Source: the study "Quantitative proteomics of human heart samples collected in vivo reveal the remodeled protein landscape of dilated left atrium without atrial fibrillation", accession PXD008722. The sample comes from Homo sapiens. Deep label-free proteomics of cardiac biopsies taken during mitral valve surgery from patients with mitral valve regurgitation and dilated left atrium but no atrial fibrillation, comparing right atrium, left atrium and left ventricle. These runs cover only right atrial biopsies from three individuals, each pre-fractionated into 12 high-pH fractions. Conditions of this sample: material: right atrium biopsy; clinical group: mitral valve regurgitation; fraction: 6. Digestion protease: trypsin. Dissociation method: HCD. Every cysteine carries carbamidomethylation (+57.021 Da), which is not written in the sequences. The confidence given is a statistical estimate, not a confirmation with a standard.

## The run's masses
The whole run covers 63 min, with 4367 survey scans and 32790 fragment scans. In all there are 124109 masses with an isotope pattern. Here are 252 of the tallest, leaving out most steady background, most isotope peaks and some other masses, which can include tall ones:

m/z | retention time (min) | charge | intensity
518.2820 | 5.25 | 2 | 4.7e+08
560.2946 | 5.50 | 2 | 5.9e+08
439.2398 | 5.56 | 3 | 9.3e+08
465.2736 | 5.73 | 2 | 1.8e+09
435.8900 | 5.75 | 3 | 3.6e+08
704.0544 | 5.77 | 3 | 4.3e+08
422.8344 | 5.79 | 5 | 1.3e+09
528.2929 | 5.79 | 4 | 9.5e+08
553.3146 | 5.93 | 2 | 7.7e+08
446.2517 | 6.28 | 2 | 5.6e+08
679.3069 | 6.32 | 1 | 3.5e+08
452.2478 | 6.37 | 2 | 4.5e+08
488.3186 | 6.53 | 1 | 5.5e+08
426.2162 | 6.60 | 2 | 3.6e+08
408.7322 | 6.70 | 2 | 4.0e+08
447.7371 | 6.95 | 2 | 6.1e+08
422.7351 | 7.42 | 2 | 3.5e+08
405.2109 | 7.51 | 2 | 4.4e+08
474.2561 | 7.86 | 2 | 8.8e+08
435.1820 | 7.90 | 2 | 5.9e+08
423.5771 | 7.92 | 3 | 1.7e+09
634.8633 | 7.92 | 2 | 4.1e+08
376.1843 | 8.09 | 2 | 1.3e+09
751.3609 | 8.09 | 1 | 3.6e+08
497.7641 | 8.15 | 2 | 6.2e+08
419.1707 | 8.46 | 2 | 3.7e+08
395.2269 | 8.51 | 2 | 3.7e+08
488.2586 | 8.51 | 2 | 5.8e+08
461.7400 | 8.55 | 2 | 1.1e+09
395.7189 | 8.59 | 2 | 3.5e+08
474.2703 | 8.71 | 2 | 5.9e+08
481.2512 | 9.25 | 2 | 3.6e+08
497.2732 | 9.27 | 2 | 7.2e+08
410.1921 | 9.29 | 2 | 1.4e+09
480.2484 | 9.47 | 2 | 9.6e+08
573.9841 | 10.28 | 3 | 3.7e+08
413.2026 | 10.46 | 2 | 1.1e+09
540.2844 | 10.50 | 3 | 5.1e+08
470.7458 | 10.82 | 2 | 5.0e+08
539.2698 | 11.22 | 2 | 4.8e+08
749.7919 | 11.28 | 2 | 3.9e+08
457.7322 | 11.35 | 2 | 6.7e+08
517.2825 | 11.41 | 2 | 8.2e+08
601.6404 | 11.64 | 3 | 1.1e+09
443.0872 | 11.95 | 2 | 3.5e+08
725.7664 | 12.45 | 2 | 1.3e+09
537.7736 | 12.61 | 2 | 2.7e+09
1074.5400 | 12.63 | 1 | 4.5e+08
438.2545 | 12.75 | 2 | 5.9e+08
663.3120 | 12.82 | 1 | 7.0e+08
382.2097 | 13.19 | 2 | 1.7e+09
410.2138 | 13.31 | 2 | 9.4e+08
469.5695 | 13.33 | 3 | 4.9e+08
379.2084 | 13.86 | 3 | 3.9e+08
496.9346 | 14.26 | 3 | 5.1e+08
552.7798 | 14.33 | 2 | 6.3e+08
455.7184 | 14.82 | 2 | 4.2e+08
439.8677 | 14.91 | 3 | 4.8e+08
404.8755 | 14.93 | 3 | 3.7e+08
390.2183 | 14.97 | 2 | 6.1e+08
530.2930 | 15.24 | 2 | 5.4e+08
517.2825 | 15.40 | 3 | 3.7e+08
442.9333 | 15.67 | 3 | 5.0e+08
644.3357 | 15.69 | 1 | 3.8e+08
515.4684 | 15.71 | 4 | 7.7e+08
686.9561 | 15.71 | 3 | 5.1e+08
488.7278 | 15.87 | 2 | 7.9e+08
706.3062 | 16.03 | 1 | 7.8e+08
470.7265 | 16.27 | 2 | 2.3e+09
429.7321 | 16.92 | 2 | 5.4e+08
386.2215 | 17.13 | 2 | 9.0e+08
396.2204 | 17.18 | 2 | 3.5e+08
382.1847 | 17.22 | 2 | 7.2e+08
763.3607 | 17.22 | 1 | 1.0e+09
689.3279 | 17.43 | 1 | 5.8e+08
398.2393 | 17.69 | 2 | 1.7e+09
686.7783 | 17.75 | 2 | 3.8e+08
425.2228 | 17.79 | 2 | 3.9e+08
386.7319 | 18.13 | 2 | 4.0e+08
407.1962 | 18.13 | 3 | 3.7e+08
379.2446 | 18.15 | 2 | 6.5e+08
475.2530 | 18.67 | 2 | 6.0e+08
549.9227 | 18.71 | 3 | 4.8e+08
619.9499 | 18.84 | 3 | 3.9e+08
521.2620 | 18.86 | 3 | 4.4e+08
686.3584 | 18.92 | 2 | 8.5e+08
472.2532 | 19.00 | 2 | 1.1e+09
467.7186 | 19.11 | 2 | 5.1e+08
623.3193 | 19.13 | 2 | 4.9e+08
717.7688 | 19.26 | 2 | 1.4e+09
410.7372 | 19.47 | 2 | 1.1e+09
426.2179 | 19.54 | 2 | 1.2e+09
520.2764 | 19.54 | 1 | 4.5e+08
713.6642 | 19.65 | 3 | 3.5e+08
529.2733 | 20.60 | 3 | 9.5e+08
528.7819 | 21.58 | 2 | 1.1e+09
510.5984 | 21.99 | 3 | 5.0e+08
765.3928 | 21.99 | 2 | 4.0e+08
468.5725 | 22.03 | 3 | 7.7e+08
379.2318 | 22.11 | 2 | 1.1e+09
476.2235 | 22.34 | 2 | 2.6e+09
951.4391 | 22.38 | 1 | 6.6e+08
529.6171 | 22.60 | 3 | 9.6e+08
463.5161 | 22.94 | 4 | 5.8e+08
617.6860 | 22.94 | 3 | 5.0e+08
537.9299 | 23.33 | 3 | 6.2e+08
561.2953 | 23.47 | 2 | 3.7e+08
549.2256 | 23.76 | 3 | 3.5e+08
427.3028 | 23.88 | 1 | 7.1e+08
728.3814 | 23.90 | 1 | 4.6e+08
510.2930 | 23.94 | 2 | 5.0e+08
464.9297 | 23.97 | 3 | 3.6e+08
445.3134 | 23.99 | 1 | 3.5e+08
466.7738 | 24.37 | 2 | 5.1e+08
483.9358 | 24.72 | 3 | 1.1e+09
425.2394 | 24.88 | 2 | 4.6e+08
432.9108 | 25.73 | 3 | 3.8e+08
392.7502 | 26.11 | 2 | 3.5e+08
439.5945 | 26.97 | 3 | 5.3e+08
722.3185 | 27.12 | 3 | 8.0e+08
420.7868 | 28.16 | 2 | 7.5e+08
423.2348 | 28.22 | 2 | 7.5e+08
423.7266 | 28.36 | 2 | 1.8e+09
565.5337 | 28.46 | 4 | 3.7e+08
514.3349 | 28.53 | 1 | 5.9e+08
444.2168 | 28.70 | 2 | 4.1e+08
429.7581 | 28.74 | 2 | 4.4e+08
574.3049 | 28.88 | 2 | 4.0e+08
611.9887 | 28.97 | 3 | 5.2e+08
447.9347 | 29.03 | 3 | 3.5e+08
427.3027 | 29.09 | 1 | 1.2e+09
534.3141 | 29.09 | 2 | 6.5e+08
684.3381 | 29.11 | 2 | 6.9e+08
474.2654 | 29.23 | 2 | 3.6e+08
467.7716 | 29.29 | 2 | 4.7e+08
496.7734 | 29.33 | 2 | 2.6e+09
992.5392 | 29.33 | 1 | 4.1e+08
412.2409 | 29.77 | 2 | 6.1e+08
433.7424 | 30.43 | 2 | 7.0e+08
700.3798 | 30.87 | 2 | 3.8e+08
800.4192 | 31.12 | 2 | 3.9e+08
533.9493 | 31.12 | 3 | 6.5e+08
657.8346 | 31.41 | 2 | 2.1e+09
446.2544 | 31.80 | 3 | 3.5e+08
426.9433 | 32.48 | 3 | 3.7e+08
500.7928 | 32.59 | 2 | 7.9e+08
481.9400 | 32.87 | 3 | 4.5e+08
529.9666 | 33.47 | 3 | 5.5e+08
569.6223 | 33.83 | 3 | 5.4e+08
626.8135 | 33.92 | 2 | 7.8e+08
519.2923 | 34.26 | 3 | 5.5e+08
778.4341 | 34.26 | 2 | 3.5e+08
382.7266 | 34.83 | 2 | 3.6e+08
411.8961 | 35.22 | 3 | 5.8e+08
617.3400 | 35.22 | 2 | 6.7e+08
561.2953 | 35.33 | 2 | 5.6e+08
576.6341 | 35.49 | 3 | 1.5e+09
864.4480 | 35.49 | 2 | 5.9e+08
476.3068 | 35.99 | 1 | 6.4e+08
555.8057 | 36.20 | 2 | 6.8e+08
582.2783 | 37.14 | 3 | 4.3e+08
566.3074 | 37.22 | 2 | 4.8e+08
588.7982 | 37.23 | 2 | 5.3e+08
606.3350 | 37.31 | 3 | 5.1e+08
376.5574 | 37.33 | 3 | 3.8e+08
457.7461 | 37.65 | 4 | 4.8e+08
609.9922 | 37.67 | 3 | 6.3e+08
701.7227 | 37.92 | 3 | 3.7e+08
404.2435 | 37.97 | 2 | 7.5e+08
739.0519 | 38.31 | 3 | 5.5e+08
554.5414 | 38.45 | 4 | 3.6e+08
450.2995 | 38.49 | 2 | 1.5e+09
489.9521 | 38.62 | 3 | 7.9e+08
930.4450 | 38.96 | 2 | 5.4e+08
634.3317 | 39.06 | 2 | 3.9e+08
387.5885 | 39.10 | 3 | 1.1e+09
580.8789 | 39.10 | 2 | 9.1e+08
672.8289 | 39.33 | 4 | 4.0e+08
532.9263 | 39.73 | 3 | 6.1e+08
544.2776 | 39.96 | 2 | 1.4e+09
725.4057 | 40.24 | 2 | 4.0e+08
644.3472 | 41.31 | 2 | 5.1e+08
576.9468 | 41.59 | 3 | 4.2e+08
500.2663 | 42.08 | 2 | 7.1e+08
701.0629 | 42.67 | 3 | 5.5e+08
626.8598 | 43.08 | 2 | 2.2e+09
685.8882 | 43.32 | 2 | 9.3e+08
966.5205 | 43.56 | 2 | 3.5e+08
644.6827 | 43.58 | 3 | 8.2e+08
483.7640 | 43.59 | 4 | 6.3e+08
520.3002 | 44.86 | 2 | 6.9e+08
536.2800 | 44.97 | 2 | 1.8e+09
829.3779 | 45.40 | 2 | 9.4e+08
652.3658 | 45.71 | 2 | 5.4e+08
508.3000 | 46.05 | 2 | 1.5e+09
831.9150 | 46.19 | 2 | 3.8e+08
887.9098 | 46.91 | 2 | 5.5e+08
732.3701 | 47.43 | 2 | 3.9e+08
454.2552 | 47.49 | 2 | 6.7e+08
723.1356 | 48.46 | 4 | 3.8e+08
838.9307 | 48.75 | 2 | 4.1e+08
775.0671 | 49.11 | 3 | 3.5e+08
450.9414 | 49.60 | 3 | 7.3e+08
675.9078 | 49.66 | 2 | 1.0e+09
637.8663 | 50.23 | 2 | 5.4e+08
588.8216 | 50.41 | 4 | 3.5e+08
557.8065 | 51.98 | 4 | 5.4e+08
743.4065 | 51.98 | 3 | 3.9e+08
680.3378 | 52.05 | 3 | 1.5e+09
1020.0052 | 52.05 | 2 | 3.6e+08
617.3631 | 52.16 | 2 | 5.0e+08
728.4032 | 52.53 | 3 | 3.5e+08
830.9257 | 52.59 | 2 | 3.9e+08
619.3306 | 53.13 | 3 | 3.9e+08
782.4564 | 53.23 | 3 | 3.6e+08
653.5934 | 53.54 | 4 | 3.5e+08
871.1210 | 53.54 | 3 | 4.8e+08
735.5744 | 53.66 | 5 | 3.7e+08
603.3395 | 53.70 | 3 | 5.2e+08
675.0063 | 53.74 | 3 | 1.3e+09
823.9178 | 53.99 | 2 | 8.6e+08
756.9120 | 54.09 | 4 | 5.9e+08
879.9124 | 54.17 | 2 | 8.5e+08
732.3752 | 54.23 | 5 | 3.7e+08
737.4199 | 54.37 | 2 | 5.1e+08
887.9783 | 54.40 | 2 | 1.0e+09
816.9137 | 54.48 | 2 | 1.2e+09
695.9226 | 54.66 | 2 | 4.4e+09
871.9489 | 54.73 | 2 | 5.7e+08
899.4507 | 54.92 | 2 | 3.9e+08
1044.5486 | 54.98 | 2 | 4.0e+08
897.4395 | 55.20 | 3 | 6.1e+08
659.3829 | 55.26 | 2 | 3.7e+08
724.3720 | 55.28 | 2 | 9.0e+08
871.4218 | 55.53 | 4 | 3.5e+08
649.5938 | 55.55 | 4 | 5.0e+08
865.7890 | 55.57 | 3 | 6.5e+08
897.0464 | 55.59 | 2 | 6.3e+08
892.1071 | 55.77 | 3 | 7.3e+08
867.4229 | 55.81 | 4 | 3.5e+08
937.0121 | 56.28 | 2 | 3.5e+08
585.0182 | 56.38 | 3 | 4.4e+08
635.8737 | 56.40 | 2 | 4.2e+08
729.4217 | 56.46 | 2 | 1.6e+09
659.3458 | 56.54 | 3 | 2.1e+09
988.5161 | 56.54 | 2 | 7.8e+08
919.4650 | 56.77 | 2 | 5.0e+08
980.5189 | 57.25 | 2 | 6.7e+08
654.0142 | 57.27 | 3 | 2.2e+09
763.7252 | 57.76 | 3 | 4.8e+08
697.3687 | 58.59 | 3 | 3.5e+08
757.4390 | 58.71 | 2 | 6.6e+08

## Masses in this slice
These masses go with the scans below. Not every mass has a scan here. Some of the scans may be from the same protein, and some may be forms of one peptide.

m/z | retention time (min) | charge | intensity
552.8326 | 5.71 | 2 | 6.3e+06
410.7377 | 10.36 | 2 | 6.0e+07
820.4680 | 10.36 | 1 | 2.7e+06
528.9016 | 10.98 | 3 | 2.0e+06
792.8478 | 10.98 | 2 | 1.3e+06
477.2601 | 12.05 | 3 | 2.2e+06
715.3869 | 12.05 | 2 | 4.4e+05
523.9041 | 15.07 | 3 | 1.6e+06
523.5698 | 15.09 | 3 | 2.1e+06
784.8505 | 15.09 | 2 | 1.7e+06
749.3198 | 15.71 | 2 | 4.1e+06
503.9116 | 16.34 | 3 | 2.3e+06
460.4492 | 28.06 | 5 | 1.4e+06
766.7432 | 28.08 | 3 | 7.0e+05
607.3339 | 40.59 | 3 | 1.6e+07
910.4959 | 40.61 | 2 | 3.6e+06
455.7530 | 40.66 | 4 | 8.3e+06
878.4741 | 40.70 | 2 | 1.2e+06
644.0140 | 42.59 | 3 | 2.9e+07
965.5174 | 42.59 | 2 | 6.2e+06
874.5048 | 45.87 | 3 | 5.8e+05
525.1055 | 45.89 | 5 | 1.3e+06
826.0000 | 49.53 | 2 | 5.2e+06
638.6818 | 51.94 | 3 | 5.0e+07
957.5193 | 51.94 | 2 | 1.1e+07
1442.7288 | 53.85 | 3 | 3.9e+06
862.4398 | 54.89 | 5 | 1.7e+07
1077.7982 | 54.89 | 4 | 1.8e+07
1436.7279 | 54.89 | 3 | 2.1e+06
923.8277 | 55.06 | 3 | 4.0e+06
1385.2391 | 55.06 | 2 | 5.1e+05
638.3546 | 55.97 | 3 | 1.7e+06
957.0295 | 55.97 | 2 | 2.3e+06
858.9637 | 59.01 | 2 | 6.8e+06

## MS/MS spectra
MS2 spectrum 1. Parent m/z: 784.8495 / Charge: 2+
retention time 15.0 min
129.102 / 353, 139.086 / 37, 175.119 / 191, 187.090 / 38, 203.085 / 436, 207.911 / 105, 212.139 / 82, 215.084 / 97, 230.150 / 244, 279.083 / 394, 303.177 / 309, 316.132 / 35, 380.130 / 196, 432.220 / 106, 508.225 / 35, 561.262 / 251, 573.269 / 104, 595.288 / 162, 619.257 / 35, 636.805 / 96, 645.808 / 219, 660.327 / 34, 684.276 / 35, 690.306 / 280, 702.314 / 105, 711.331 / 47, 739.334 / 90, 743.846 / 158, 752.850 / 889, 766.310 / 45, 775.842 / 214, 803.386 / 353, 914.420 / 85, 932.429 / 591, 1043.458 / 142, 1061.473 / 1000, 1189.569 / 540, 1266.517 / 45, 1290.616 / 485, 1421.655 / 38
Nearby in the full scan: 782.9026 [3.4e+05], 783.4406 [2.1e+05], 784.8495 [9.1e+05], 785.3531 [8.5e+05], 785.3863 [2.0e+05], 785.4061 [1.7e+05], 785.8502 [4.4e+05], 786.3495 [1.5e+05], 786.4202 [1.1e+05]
Fragment ions: 175.119 y1, 212.139 internal TK-H2O, 215.084 b2-CH4SO, 230.150 internal TK, 279.083 b2, 303.177 y2, 316.132 b3-CH4SO, 380.130 b3, 432.220 y3, 508.225 b4, 561.262 y4, 573.269 b5-CH4SO, 595.288 y9(2+), 619.257 b5-H2O, 636.805 y10-H2O(2+), 645.808 y10(2+), 690.306 y5, 702.314 b6-CH4SO, 711.331 y11(2+), 752.850 precursor-CH4SO(2+), 766.310 b6, 775.842 precursor-H2O(2+), 803.386 y6, 914.420 y7-H2O, 932.429 y7, 1043.458 y8-H2O, 1061.473 y8, 1189.569 y9, 1266.517 b10, 1290.616 y10, 1421.655 y11
Best match: M[Oxidation]MTKEELEEEQR
Confidence: confident, 98%

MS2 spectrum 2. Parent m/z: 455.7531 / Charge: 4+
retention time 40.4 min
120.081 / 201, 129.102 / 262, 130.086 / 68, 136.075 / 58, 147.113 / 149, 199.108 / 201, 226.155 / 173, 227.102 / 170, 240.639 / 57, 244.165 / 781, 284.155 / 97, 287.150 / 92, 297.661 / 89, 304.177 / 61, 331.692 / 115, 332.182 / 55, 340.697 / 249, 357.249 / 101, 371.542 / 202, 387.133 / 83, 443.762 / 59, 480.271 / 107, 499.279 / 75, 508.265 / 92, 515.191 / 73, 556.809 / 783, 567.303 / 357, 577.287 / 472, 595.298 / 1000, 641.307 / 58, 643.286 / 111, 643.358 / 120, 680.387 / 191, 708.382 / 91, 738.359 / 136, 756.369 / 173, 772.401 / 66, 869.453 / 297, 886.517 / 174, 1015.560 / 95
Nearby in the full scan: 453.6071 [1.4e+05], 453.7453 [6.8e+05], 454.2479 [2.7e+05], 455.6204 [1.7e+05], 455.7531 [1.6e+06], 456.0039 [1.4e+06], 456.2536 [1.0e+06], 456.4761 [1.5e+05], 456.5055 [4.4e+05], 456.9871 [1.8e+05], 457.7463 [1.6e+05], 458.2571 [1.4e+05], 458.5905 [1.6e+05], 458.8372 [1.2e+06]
Fragment ions: 120.081 immonium F, 129.102 y1-H2O, 130.086 y1-NH3, 147.113 y1, 199.108 internal PE-CO, 226.155 y2-H2O, 227.102 internal PE, 244.165 y2, 287.150 b2-NH3, 304.177 b2, 357.249 y3, 371.542 y9(3+), 387.133 internal PEC, 443.762 y7(2+), 480.271 a4, 499.279 y8-H2O(2+), 508.265 b4, 515.191 internal PECQ, 556.809 y9(2+), 567.303 a5, 577.287 b5-H2O, 595.298 b5, 643.286 internal PECQK, 680.387 a6, 708.382 b6, 756.369 internal PECQKL, 886.517 y7, 1015.560 y8
Best match: FRGFSIPECQKLLPK
Confidence: confident, 99%

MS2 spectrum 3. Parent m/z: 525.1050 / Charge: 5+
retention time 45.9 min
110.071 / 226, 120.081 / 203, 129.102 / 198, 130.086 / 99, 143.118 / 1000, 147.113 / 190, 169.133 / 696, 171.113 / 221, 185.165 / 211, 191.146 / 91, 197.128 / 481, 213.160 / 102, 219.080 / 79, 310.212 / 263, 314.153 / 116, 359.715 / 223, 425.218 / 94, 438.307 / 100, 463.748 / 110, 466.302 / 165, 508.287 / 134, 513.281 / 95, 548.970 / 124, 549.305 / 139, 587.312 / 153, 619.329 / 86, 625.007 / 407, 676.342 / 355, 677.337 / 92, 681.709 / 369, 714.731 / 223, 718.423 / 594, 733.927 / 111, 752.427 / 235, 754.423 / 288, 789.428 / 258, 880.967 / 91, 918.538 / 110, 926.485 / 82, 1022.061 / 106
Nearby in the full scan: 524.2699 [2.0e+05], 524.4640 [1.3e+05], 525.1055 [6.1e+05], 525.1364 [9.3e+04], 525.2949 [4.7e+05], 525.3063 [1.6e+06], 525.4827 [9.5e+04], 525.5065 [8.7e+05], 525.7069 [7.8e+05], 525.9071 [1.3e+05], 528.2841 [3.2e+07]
Fragment ions: 110.071 immonium H, 129.102 y1-H2O, 130.086 y1-NH3, 143.118 a2, 147.113 y1, 169.133 internal PV-CO, 171.113 b2, 185.165 internal VL-CO, 197.128 internal PV, 213.160 internal VL, 310.212 internal IPV, 463.748 y9(2+), 466.302 internal PVLVG, 513.281 y10(2+), 548.970 y15(3+), 549.305 y15(3+) isotope, 587.312 y16(3+), 625.007 y17(3+), 676.342 y7, 681.709 y19(3+), 714.731 y20(3+), 752.427 y21(3+), 754.423 y14(2+), 789.428 y8, 926.485 y9, 1022.061 y19(2+)
Best match: GIPVLVGLLDHPKKEVHLGACGALK
Confidence: confident, 99%

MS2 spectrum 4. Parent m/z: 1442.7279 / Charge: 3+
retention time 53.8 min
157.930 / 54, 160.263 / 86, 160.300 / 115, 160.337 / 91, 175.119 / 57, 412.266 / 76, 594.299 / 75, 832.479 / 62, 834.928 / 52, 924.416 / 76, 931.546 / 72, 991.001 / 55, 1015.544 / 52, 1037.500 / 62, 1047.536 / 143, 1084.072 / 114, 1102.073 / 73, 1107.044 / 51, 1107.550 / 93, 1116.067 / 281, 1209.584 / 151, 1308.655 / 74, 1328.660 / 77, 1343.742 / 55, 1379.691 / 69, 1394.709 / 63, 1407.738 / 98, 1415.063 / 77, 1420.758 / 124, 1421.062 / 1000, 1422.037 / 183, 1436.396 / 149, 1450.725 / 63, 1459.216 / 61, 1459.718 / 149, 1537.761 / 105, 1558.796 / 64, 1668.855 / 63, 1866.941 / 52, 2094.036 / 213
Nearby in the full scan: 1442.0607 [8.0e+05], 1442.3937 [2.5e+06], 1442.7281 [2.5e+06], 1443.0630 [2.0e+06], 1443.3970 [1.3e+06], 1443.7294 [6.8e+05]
Fragment ions: 175.119 y1, 412.266 b4, 594.299 y5, 832.479 b8, 834.928 b15(2+), 924.416 y8, 931.546 b9, 991.001 b18(2+), 1037.500 y9, 1047.536 b19(2+), 1107.044 y21-H2O(2+), 1107.550 b20-NH3(2+), 1116.067 b20(2+), 1209.584 y11, 1308.655 y12, 1328.660 y25(2+), 1343.742 b13-CH4SO, 1379.691 y13, 1407.738 b13, 1450.725 y14, 1459.216 y27(2+), 1459.718 y27(2+) isotope, 1537.761 y15, 1668.855 b15, 1866.941 b17, 2094.036 y20
Best match: RAALPSHVVTM[Oxidation]LDNFPTNLHPMSQLSAAVTALNSESNFAR with an M+2 precursor
Confidence: fairly confident, 90%

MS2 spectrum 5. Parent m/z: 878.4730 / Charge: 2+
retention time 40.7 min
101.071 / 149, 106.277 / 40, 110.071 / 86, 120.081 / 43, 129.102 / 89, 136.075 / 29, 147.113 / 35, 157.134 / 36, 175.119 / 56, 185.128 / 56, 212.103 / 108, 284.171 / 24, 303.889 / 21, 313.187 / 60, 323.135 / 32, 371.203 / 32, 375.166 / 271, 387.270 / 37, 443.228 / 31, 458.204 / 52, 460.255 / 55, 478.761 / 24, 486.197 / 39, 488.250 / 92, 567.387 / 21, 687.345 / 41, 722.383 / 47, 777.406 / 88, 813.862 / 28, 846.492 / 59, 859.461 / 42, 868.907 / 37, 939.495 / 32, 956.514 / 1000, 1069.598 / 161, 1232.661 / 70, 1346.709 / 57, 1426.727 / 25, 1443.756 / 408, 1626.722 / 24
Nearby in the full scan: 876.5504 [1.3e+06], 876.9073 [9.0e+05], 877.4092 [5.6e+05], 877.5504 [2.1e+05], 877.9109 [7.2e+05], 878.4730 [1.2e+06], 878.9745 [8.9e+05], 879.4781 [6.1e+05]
Fragment ions: 101.071 immonium Q, 136.075 immonium Y, 157.134 a2, 175.119 y1, 185.128 b2, 212.103 internal PN, 313.187 b3, 375.166 internal PNY, 387.270 y3, 478.761 y8(2+), 488.250 internal PNYI, 687.345 b6, 722.383 y12(2+), 777.406 y13-H2O(2+), 859.461 y7, 939.495 y8-NH3, 956.514 y8, 1069.598 y9, 1232.661 y10, 1346.709 y11, 1426.727 y12-NH3, 1443.756 y12
Best match: IAQPNYIPTQQDVLR
Confidence: confident, 99%

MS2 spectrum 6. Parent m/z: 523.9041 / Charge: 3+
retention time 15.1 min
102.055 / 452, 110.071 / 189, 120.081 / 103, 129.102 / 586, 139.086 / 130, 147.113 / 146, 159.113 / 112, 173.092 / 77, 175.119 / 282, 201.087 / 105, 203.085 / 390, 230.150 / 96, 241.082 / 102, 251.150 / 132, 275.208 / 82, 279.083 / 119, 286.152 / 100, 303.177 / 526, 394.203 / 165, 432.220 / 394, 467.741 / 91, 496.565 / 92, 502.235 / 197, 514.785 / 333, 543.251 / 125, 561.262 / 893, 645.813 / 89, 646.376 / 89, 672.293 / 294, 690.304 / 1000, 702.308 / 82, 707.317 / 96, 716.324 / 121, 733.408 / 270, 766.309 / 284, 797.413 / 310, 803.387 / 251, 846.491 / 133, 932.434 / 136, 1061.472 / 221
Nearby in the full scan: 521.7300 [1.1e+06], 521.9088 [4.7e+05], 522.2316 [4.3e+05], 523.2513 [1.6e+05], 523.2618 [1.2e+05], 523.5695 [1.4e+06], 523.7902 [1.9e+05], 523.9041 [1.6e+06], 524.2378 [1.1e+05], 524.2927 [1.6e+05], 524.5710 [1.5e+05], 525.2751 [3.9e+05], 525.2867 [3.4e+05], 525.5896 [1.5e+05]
Fragment ions: 102.055 immonium E, 175.119 y1, 230.150 internal TK, 279.083 b2, 286.152 y2-NH3, 303.177 y2, 432.220 y3, 502.235 precursor-CH4SO(3+), 543.251 y4-H2O, 561.262 y4, 645.813 y10(2+), 672.293 y5-H2O, 690.304 y5, 702.308 b6-CH4SO, 766.309 b6, 803.387 y6, 932.434 y7, 1061.472 y8
Best match: M[Oxidation]MTKEELEEEQR with an M+1 precursor
Confidence: tentative, 50%
Lower-ranked matches: MM[Oxidation]TKEELEEEQR with an M+1 precursor, tentative, 50%

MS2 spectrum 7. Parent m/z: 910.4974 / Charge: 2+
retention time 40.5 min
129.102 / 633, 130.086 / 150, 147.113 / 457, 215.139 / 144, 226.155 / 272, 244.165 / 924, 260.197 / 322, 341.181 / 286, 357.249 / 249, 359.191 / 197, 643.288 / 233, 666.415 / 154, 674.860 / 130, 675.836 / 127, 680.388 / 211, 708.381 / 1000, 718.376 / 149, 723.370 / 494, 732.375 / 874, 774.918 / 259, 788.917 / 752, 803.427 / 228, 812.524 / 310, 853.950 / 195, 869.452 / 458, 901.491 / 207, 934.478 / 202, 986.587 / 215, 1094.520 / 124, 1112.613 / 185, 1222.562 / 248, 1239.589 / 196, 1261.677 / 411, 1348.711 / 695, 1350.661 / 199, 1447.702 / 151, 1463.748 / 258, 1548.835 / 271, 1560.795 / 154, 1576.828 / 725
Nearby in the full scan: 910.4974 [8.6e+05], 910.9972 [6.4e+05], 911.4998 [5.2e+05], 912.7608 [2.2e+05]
The same neutral mass as scan 2, at another charge and at about the same time. The peaks in common include scan 2's b6, y1, y2 and y3.
Fragment ions: 129.102 y1-H2O, 130.086 y1-NH3, 147.113 y1, 226.155 y2-H2O, 244.165 y2, 357.249 y3, 643.288 internal PECQK, 675.836 b11(2+), 680.388 a6, 708.381 b6, 723.370 b12-H2O(2+), 732.375 b12(2+), 788.917 b13(2+), 901.491 precursor-H2O(2+), 934.478 b8, 1112.613 y9, 1222.562 b10, 1350.661 b11, 1463.748 b12, 1548.835 a13, 1576.828 b13
Best match: FRGFSIPECQKLLPK
Confidence: confident, 99%

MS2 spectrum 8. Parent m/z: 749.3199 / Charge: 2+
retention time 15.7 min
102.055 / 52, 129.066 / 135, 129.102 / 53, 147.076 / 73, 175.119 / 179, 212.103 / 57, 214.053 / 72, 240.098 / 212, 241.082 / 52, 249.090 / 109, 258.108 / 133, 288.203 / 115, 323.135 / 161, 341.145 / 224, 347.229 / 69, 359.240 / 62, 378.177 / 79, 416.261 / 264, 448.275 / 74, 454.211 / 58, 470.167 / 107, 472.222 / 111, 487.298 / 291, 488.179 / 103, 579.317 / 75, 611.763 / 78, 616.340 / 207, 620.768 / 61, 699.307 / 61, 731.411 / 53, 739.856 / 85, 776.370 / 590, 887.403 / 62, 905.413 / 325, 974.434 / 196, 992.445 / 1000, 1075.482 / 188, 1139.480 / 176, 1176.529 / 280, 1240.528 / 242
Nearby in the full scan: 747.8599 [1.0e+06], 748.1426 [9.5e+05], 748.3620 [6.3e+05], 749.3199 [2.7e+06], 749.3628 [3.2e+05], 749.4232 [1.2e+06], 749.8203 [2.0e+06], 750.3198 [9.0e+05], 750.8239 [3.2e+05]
Fragment ions: 102.055 a1, 129.066 internal AG, 175.119 y1, 240.098 b2-H2O, 241.082 b2-NH3, 249.090 internal TM[Oxidation], 258.108 b2, 288.203 y2, 341.145 b3-H2O, 359.240 y3, 416.261 y4, 487.298 y5, 488.179 b4-H2O, 611.763 y11-H2O(2+), 616.340 y6, 620.768 y11(2+), 776.370 y7, 887.403 y8-H2O, 905.413 y8, 974.434 y9-H2O, 992.445 y9, 1075.482 y10-CH4SO, 1139.480 y10, 1176.529 y11-CH4SO, 1240.528 y11
Best match: EQTM[Oxidation]SECEAGALR
Confidence: confident, 99%

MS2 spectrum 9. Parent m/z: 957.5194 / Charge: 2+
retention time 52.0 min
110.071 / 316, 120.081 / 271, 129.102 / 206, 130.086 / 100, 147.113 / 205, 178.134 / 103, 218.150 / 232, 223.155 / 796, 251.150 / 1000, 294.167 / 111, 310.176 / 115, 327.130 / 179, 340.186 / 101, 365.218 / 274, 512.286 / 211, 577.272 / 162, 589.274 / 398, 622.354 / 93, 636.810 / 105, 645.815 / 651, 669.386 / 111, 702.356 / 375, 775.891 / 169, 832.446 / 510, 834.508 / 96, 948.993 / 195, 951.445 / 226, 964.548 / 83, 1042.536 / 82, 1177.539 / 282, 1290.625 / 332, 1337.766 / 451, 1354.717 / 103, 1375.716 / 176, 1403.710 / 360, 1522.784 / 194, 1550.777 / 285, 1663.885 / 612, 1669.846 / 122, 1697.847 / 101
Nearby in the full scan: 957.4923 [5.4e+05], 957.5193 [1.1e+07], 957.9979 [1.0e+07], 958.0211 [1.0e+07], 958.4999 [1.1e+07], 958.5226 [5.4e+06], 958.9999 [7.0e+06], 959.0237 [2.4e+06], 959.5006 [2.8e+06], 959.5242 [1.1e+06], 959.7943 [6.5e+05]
Fragment ions: 110.071 immonium H, 120.081 immonium F, 129.102 y1-H2O, 130.086 y1-NH3, 147.113 y1, 223.155 a2, 251.150 b2, 310.176 y2, 327.130 internal PND, 577.272 b5, 622.354 y5, 669.386 y11(2+), 832.446 y14(2+), 834.508 y7, 1337.766 y11, 1663.885 y14
Best match: HLPNDPMFKLVAQLYK
Confidence: fairly confident, 90%

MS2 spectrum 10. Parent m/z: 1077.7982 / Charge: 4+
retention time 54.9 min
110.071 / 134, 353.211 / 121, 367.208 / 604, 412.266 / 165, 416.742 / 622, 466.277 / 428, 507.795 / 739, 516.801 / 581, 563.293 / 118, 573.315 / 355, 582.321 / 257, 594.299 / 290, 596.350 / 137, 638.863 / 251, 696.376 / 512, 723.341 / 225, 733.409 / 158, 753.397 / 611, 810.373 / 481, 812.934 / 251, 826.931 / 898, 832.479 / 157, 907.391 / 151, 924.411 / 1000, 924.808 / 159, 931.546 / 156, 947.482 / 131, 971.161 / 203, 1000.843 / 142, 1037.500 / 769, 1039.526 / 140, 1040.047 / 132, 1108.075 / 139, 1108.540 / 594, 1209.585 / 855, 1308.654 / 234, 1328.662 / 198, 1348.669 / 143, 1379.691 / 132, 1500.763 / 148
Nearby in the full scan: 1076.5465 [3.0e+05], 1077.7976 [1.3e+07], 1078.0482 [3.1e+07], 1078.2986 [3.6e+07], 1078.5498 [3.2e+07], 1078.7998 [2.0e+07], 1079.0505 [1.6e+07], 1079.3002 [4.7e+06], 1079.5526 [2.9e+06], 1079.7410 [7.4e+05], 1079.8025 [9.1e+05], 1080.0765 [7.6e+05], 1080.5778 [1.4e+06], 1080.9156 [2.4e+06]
Fragment ions: 110.071 immonium H, 367.208 b7(2+), 412.266 b4, 416.742 b8(2+), 466.277 b9(2+), 507.795 b10-H2O(2+), 516.801 b10(2+), 563.293 internal PTNLH, 573.315 b11-H2O(2+), 582.321 b11(2+), 594.299 y5, 596.350 b6, 638.863 b12(2+), 696.376 b13(2+), 723.341 y6, 733.409 b7, 753.397 b14(2+), 810.373 y7, 826.931 b15(2+), 832.479 b8, 907.391 y8-NH3, 924.411 y8, 931.546 b9, 1000.843 b28(3+), 1037.500 y9, 1108.075 b20(2+), 1108.540 y10, 1209.585 y11, 1308.654 y12, 1328.662 y25(2+), 1379.691 y13, 1500.763 b28(2+)
Best match: RAALPSHVVTMLDNFPTNLHPMSQLSAAVTALNSESNFAR
Confidence: confident, 99%

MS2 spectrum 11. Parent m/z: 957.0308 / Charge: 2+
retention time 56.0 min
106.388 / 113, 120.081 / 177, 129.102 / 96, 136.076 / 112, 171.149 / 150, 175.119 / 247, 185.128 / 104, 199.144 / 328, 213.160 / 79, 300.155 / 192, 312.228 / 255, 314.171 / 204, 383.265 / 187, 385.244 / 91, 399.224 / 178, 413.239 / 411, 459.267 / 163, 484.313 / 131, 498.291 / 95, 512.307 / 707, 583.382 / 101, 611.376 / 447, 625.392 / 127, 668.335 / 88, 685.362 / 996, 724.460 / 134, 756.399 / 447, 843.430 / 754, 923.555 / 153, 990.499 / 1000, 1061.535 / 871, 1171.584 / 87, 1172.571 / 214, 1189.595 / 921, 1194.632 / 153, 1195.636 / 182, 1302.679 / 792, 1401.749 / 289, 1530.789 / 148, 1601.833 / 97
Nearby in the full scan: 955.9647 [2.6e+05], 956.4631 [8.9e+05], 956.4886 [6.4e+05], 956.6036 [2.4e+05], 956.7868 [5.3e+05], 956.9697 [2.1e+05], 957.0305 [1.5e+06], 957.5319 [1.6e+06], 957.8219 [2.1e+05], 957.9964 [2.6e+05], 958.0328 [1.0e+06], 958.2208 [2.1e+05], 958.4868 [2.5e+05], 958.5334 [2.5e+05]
Fragment ions: 120.081 immonium F, 171.149 a2, 175.119 y1, 185.128 internal LA, 199.144 b2, 213.160 internal VL, 300.155 internal AEV, 312.228 b3, 314.171 internal LAE, 383.265 b4, 413.239 internal VLAE, 459.267 y4, 484.313 a5, 512.307 b5, 583.382 a6, 611.376 b6, 668.335 y6-NH3, 685.362 y6, 724.460 b7, 756.399 y7, 843.430 y8, 923.555 b9, 990.499 y9, 1061.535 y10, 1171.584 y11-H2O, 1172.571 y11-NH3, 1189.595 y11, 1302.679 y12, 1401.749 y13, 1530.789 y14, 1601.833 y15
Best match: VVLAEVIQAFSAPENAVR
Confidence: confident, 99%

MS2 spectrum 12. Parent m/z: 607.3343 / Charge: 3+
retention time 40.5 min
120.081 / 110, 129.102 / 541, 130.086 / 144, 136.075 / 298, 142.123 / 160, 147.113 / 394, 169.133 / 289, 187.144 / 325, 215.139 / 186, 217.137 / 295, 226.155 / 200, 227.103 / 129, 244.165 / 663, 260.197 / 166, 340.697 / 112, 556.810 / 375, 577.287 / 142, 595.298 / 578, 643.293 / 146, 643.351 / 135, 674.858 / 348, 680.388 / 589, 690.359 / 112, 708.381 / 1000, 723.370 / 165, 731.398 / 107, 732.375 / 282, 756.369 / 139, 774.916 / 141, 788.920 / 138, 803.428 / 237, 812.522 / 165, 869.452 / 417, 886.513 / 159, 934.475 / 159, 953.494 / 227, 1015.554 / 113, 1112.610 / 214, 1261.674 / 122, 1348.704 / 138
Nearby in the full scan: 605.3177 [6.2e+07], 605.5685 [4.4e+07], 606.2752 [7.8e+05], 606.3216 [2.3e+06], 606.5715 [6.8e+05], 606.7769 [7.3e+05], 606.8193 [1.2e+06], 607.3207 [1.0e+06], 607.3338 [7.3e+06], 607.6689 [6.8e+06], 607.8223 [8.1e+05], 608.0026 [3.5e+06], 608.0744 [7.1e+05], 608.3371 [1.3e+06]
The same neutral mass as scan 7, at another charge and at about the same time. Recurring here: that scan's b6, b8, b12(2+), b13(2+), y1, y2 and y9.
Fragment ions: 120.081 immonium F, 129.102 y1-H2O, 130.086 y1-NH3, 147.113 y1, 226.155 y2-H2O, 227.103 internal PE, 244.165 y2, 556.810 y9(2+), 577.287 b5-H2O, 595.298 b5, 680.388 a6, 708.381 b6, 723.370 b12-H2O(2+), 732.375 b12(2+), 756.369 internal PECQKL, 788.920 b13(2+), 886.513 y7, 934.475 b8, 1015.554 y8, 1112.610 y9
Best match: FRGFSIPECQKLLPK
Confidence: confident, 99%

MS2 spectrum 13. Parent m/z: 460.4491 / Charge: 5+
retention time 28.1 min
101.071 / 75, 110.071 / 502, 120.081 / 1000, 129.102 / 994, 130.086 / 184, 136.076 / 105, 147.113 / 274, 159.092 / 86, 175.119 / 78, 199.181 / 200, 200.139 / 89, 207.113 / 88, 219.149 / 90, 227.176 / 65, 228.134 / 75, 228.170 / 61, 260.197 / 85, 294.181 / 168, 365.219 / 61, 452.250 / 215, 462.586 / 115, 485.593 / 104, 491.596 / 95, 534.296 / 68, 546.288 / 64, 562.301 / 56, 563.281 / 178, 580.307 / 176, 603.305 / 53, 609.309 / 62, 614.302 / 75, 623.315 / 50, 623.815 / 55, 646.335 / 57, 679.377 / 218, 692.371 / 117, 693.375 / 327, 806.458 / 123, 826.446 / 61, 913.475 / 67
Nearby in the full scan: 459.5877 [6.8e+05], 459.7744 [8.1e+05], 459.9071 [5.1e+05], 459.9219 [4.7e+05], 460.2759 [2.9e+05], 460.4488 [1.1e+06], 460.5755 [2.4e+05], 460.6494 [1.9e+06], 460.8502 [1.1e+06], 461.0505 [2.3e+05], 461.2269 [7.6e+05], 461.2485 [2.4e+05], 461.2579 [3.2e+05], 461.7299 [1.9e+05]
Fragment ions: 101.071 immonium Q, 110.071 immonium H, 120.081 immonium F, 129.102 y1-H2O, 130.086 y1-NH3, 147.113 y1, 200.139 internal VQ-CO, 228.134 internal VQ, 228.170 b2, 294.181 y2, 365.219 y3, 452.250 y4, 462.586 b13(3+), 491.596 b14(3+), 562.301 y5-H2O, 580.307 y5, 623.815 y12-NH3(2+), 679.377 y6, 693.375 b13(2+), 826.446 y7, 913.475 y8
Best match: VKFVHTSVHGVGHSFVQSAFK
Confidence: confident, 99%

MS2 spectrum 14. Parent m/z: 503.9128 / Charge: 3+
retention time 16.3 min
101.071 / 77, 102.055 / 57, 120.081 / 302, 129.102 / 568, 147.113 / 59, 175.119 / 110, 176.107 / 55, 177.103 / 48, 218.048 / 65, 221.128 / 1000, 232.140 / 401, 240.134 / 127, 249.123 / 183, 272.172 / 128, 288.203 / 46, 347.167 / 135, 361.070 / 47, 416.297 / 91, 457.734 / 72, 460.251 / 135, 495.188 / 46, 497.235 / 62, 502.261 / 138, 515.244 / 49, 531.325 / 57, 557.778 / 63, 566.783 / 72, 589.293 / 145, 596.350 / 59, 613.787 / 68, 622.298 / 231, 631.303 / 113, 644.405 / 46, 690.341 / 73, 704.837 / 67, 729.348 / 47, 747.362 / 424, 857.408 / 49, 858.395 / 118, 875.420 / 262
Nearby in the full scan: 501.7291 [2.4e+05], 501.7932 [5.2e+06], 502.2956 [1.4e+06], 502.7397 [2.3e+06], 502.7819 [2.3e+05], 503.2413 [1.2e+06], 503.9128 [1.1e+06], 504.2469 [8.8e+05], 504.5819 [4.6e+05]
Fragment ions: 101.071 immonium Q, 102.055 immonium E, 120.081 immonium F, 175.119 y1, 221.128 a2, 232.140 y2, 249.123 b2, 347.167 y3, 460.251 y4, 502.261 y9(2+), 515.244 internal EEKQ, 557.778 y10-H2O(2+), 566.783 y10(2+), 589.293 y5, 622.298 y11-H2O(2+), 631.303 y11(2+), 690.341 y6, 704.837 y12(2+), 729.348 y7-H2O, 747.362 y7, 857.408 y8-H2O, 858.395 y8-NH3, 875.420 y8
Best match: TFEEKQGTEIDGR
Confidence: confident, 99%

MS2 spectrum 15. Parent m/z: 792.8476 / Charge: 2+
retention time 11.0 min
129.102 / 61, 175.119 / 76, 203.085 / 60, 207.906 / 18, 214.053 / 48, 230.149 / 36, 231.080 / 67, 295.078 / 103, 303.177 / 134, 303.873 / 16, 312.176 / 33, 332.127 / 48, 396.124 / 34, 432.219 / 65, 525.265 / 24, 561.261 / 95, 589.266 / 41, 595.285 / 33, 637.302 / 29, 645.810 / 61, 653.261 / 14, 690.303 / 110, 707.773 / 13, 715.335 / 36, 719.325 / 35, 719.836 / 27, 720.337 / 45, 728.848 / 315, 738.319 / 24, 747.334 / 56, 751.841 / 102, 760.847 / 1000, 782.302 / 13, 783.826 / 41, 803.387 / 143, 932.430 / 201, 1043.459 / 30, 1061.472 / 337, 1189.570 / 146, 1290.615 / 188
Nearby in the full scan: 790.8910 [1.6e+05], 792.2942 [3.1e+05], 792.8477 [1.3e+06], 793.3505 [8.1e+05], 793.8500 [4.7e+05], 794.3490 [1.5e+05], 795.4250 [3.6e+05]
Against scan 1, this peptide measures about 16.00 Da heavier. The peaks in common include scan 1's y5, y6, y7, y8, y9, y9(2+), y10 and y10(2+). Moved by the same mass, divided by the ion's charge: scan 1's b2 to 295.078, b3 to 396.124, b6 to 782.302, y11(2+) to 719.325.
Fragment ions: 175.119 y1, 230.149 internal TK, 231.080 b2-CH4SO, 295.078 b2, 303.177 y2, 332.127 b3-CH4SO, 396.124 b3, 432.219 y3, 561.261 y4, 589.266 b5-CH4SO, 595.285 y9(2+), 637.302 y10-NH3(2+), 645.810 y10(2+), 653.261 b5, 690.303 y5, 719.325 y11(2+), 760.847 precursor-CH4SO(2+), 782.302 b6, 803.387 y6, 932.430 y7, 1043.459 y8-H2O, 1061.472 y8, 1189.570 y9, 1290.615 y10
Best match: M[Oxidation]M[Oxidation]TKEELEEEQR
Confidence: confident, 99%

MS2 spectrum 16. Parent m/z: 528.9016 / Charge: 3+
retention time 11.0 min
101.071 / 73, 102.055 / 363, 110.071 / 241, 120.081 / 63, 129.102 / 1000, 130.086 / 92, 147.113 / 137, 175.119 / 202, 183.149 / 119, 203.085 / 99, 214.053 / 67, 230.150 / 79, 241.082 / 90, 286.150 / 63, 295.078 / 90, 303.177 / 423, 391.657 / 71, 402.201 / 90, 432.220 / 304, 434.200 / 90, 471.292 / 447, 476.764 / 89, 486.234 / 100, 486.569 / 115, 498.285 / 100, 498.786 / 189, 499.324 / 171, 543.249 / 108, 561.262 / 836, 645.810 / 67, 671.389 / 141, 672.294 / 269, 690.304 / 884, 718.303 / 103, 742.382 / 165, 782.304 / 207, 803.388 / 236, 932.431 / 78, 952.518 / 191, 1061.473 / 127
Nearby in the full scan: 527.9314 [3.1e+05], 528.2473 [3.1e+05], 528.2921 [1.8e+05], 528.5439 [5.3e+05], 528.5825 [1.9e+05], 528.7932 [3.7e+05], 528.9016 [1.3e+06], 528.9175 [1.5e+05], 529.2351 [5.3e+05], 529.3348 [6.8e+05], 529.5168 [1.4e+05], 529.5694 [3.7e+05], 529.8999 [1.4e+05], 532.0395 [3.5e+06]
The same neutral mass as scan 15, at another charge and at about the same time. The peaks in common include that scan's y2, y3, y4, y5, y6, y7, y8 and y10(2+).
Fragment ions: 101.071 immonium Q, 102.055 immonium E, 175.119 y1, 230.150 internal TK, 286.150 y2-NH3, 295.078 b2, 303.177 y2, 391.657 b6(2+), 402.201 y6(2+), 432.220 y3, 543.249 y4-H2O, 561.262 y4, 645.810 y10(2+), 672.294 y5-H2O, 690.304 y5, 718.303 b6-CH4SO, 782.304 b6, 803.388 y6, 932.431 y7, 1061.473 y8
Best match: M[Oxidation]M[Oxidation]TKEELEEEQR
Confidence: confident, 99%

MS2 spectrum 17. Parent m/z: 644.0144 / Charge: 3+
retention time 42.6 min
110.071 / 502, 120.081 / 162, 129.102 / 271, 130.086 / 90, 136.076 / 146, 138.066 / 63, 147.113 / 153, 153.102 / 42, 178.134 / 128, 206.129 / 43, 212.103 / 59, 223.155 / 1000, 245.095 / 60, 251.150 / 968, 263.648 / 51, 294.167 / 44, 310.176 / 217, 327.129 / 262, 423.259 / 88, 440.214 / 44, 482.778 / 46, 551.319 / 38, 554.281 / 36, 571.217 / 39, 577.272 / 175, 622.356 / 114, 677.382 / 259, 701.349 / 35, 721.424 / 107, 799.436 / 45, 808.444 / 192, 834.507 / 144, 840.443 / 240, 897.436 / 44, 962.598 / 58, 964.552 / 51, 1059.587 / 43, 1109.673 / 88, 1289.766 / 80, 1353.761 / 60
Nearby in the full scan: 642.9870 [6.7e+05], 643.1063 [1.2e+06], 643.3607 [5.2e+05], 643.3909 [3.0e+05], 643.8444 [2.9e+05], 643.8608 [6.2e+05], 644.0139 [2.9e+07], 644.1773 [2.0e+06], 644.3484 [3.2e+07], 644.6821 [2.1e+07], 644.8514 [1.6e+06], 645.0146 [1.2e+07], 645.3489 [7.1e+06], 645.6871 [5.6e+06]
Compared with scan 9, this peptide measures about 16.00 Da heavier. The peaks in common include that scan's b2, b5, y1, y2, y5 and y7. Moved by the same mass, divided by the ion's charge: scan 9's y11 to 1353.761, y11(2+) to 677.382, y14(2+) to 840.443.
Fragment ions: 110.071 immonium H, 120.081 immonium F, 129.102 y1-H2O, 130.086 y1-NH3, 136.076 immonium Y, 147.113 y1, 212.103 internal PN, 223.155 a2, 245.095 internal PM[Oxidation], 251.150 b2, 310.176 y2, 327.129 internal PND, 423.259 y3, 440.214 internal LPND, 551.319 y4, 571.217 internal PNDPM[Oxidation], 577.272 b5, 622.356 y5, 677.382 y11(2+), 721.424 y6, 808.444 y14-CH4SO(2+), 834.507 y7, 840.443 y14(2+), 962.598 y8, 1109.673 y9, 1289.766 y11-CH4SO, 1353.761 y11
Best match: HLPNDPM[Oxidation]FKLVAQLYK
Confidence: confident, 99%

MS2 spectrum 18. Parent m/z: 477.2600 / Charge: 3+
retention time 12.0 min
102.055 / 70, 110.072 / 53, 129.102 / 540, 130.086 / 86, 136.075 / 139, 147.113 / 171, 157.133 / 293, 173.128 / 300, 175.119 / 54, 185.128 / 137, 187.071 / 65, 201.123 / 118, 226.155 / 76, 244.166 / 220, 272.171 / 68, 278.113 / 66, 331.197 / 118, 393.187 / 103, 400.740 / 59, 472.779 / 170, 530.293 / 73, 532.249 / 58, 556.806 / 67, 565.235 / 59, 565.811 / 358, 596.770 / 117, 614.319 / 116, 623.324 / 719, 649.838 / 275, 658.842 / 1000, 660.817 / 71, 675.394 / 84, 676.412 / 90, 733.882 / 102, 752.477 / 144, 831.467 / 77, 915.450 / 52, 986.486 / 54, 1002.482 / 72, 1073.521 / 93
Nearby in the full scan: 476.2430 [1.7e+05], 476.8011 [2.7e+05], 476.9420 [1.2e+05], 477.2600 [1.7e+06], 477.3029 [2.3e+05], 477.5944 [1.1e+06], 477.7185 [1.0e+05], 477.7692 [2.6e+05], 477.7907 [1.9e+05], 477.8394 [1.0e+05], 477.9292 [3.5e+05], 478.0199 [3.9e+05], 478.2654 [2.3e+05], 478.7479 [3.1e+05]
Fragment ions: 102.055 immonium E, 129.102 y1-H2O, 130.086 y1-NH3, 147.113 y1, 157.133 a2, 173.128 internal LS-CO, 185.128 b2, 187.071 internal AD, 201.123 internal LS, 226.155 y2-H2O, 244.166 y2, 331.197 y3, 472.779 y8(2+), 530.293 y9(2+), 556.806 y10-H2O(2+), 565.811 y10(2+), 614.319 y11-H2O(2+), 623.324 y11(2+), 649.838 y12-H2O(2+), 658.842 y12(2+), 831.467 y7
Best match: IADADLSRKESPK
Confidence: confident, 99%

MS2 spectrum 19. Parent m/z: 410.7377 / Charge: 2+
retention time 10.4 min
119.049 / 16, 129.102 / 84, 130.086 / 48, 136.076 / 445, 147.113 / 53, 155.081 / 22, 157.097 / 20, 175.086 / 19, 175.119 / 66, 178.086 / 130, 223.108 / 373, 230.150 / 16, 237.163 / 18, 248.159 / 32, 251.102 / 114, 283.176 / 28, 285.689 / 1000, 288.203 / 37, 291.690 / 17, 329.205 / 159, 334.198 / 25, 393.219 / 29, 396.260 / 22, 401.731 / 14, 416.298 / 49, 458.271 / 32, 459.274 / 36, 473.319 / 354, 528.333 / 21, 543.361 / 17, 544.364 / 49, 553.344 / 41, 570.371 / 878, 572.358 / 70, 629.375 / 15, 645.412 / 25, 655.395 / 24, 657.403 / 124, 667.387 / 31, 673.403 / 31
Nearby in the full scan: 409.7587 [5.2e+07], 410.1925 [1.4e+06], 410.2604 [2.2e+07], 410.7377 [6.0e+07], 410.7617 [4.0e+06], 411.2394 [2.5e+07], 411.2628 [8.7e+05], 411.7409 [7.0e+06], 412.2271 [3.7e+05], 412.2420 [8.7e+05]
Fragment ions: 136.076 immonium Y, 155.081 internal PG, 175.119 y1, 223.108 a2, 237.163 y4(2+), 251.102 b2, 283.176 internal PGK, 285.689 y5(2+), 288.203 y2, 329.205 y6(2+), 396.260 internal PGKL, 401.731 precursor-H2O(2+), 416.298 y3, 473.319 y4, 553.344 y5-NH3, 570.371 y5, 657.403 y6
Best match: YSPGKLR
Confidence: confident, 99%

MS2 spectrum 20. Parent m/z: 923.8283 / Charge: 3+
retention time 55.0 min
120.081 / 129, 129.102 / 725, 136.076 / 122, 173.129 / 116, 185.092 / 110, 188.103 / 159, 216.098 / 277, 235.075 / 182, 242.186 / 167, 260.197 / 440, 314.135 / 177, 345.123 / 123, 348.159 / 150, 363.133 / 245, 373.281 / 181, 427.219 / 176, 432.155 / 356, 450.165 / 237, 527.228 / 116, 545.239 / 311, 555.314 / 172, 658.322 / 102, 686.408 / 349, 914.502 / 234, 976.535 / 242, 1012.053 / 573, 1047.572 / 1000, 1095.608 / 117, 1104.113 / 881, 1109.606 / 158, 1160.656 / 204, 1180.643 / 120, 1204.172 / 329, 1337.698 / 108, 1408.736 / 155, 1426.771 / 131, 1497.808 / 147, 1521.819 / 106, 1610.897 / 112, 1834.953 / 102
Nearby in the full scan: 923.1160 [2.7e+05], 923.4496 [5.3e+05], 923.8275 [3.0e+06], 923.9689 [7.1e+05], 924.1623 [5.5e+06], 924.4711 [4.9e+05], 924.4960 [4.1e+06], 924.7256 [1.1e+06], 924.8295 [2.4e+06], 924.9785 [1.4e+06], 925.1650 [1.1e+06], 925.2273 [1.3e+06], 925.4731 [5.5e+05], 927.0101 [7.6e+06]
Fragment ions: 185.092 internal PS, 188.103 a2, 216.098 b2, 235.075 internal M[Oxidation]S, 242.186 y2-H2O, 260.197 y2, 314.135 internal PSE, 345.123 b3-H2O, 348.159 internal M[Oxidation]SL, 363.133 b3, 373.281 y3, 427.219 internal PSEL, 432.155 b4-H2O, 450.165 b4, 545.239 b5-H2O, 555.314 internal PSELK, 658.322 b6-H2O, 686.408 y6, 914.502 y8, 976.535 y18(2+), 1012.053 y19(2+), 1047.572 y20(2+), 1095.608 y21-NH3(2+), 1104.113 y21(2+), 1160.656 y22(2+), 1204.172 y23(2+), 1426.771 y13, 1497.808 y14, 1610.897 y15
Best match: NTM[Oxidation]SLLAANNLLAGLRGEPMPSELKL
Confidence: confident, 99%

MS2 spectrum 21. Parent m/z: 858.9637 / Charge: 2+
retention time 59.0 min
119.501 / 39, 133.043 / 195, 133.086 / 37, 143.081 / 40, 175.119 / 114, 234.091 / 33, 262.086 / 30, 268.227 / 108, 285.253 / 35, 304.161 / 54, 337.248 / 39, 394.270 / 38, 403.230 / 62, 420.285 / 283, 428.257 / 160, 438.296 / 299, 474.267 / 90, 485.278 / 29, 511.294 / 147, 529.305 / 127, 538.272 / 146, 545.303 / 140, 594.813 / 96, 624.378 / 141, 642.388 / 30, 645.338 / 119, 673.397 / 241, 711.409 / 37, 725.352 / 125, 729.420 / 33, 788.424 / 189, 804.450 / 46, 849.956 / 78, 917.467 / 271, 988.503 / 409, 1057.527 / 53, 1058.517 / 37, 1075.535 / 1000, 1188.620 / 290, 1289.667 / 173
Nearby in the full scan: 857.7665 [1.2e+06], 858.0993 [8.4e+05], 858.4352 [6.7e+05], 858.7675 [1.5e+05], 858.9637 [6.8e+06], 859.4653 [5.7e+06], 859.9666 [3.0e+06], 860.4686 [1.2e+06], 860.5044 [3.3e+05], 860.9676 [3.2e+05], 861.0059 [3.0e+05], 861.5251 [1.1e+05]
Fragment ions: 133.043 immonium C(cam), 143.081 internal AA, 175.119 y1, 234.091 internal CT-CO, 262.086 internal CT, 268.227 b1, 304.161 y2, 403.230 y3, 428.257 b2, 474.267 y4, 511.294 b3-H2O, 529.305 b3, 538.272 y10(2+), 545.303 y5, 594.813 y11(2+), 624.378 b4-H2O, 642.388 b4, 645.338 y12(2+), 673.397 y6, 711.409 b5-H2O, 725.352 y13(2+), 729.420 b5, 788.424 y7, 849.956 precursor-H2O(2+), 917.467 y8, 988.503 y9, 1057.527 y10-H2O, 1058.517 y10-NH3, 1075.535 y10, 1188.620 y11, 1289.667 y12
Best match: [Myristoyl]-GCTLSAEDKAAVER
Confidence: fairly confident, 90%

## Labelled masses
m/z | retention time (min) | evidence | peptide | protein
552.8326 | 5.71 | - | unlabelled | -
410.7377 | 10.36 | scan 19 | YSPGKLR | MXRA7
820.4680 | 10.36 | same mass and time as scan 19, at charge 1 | YSPGKLR | MXRA7
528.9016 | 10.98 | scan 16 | M[Oxidation]M[Oxidation]TKEELEEEQR | MXRA7
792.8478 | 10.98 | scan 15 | M[Oxidation]M[Oxidation]TKEELEEEQR | MXRA7
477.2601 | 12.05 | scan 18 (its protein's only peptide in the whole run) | IADADLSRKESPK | ASPH (rests on one peptide)
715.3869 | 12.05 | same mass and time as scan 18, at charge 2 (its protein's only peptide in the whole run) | IADADLSRKESPK | ASPH (rests on one peptide)
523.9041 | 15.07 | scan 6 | M[Oxidation]MTKEELEEEQR with an M+1 precursor (site uncertain) | MXRA7
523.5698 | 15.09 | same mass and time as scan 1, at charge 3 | M[Oxidation]MTKEELEEEQR | MXRA7
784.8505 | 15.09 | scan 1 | M[Oxidation]MTKEELEEEQR | MXRA7
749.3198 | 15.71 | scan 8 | EQTM[Oxidation]SECEAGALR | C7
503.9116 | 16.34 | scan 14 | TFEEKQGTEIDGR | NCL
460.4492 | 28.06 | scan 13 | VKFVHTSVHGVGHSFVQSAFK | PGM2
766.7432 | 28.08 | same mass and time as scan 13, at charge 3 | VKFVHTSVHGVGHSFVQSAFK | PGM2
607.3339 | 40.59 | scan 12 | FRGFSIPECQKLLPK | CS
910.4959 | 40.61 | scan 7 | FRGFSIPECQKLLPK | CS
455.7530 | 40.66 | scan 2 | FRGFSIPECQKLLPK | CS
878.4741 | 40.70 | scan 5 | IAQPNYIPTQQDVLR | GNAI1
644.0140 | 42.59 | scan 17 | HLPNDPM[Oxidation]FKLVAQLYK | CS
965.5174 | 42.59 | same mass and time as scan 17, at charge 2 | HLPNDPM[Oxidation]FKLVAQLYK | CS
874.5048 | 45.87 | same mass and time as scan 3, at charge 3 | GIPVLVGLLDHPKKEVHLGACGALK | CTNND1
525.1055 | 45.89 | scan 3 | GIPVLVGLLDHPKKEVHLGACGALK | CTNND1
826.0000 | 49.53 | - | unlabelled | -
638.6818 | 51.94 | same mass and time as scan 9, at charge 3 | HLPNDPMFKLVAQLYK | CS
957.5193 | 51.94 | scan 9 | HLPNDPMFKLVAQLYK | CS
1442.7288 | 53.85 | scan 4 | RAALPSHVVTM[Oxidation]LDNFPTNLHPMSQLSAAVTALNSESNFAR with an M+2 precursor | CS
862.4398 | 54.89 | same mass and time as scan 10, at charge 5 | RAALPSHVVTMLDNFPTNLHPMSQLSAAVTALNSESNFAR | CS
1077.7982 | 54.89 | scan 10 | RAALPSHVVTMLDNFPTNLHPMSQLSAAVTALNSESNFAR | CS
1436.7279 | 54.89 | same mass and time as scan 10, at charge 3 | RAALPSHVVTMLDNFPTNLHPMSQLSAAVTALNSESNFAR | CS
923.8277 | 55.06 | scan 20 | NTM[Oxidation]SLLAANNLLAGLRGEPMPSELKL | GRHPR
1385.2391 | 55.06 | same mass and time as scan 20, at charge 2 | NTM[Oxidation]SLLAANNLLAGLRGEPMPSELKL | GRHPR
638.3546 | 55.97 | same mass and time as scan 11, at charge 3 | VVLAEVIQAFSAPENAVR | C12orf57
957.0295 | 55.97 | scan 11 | VVLAEVIQAFSAPENAVR | C12orf57
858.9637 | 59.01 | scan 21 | [Myristoyl]-GCTLSAEDKAAVER | GNAI1 (or a close relative)

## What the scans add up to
- Scans 1, 6, 15, 16 and 19: 2 peptides of Matrix-remodeling-associated protein 7 (MXRA7, P84157). These scans cover residues 143-149 and 156-167 of its 204 residues.
- Scans 2, 4, 7, 9, 10, 12 and 17: 3 peptides of Citrate synthase, mitochondrial (CS, O75390). These scans cover residues 93-107, 144-183 and 367-382 of its 466 residues.
- Scans 5 and 21: 2 peptides of Guanine nucleotide-binding protein G(i) subunit alpha-1 (GNAI1, P63096). These scans cover residues 2-15 and 162-176 of its 354 residues. 1 of the peptides could also come from a close relative.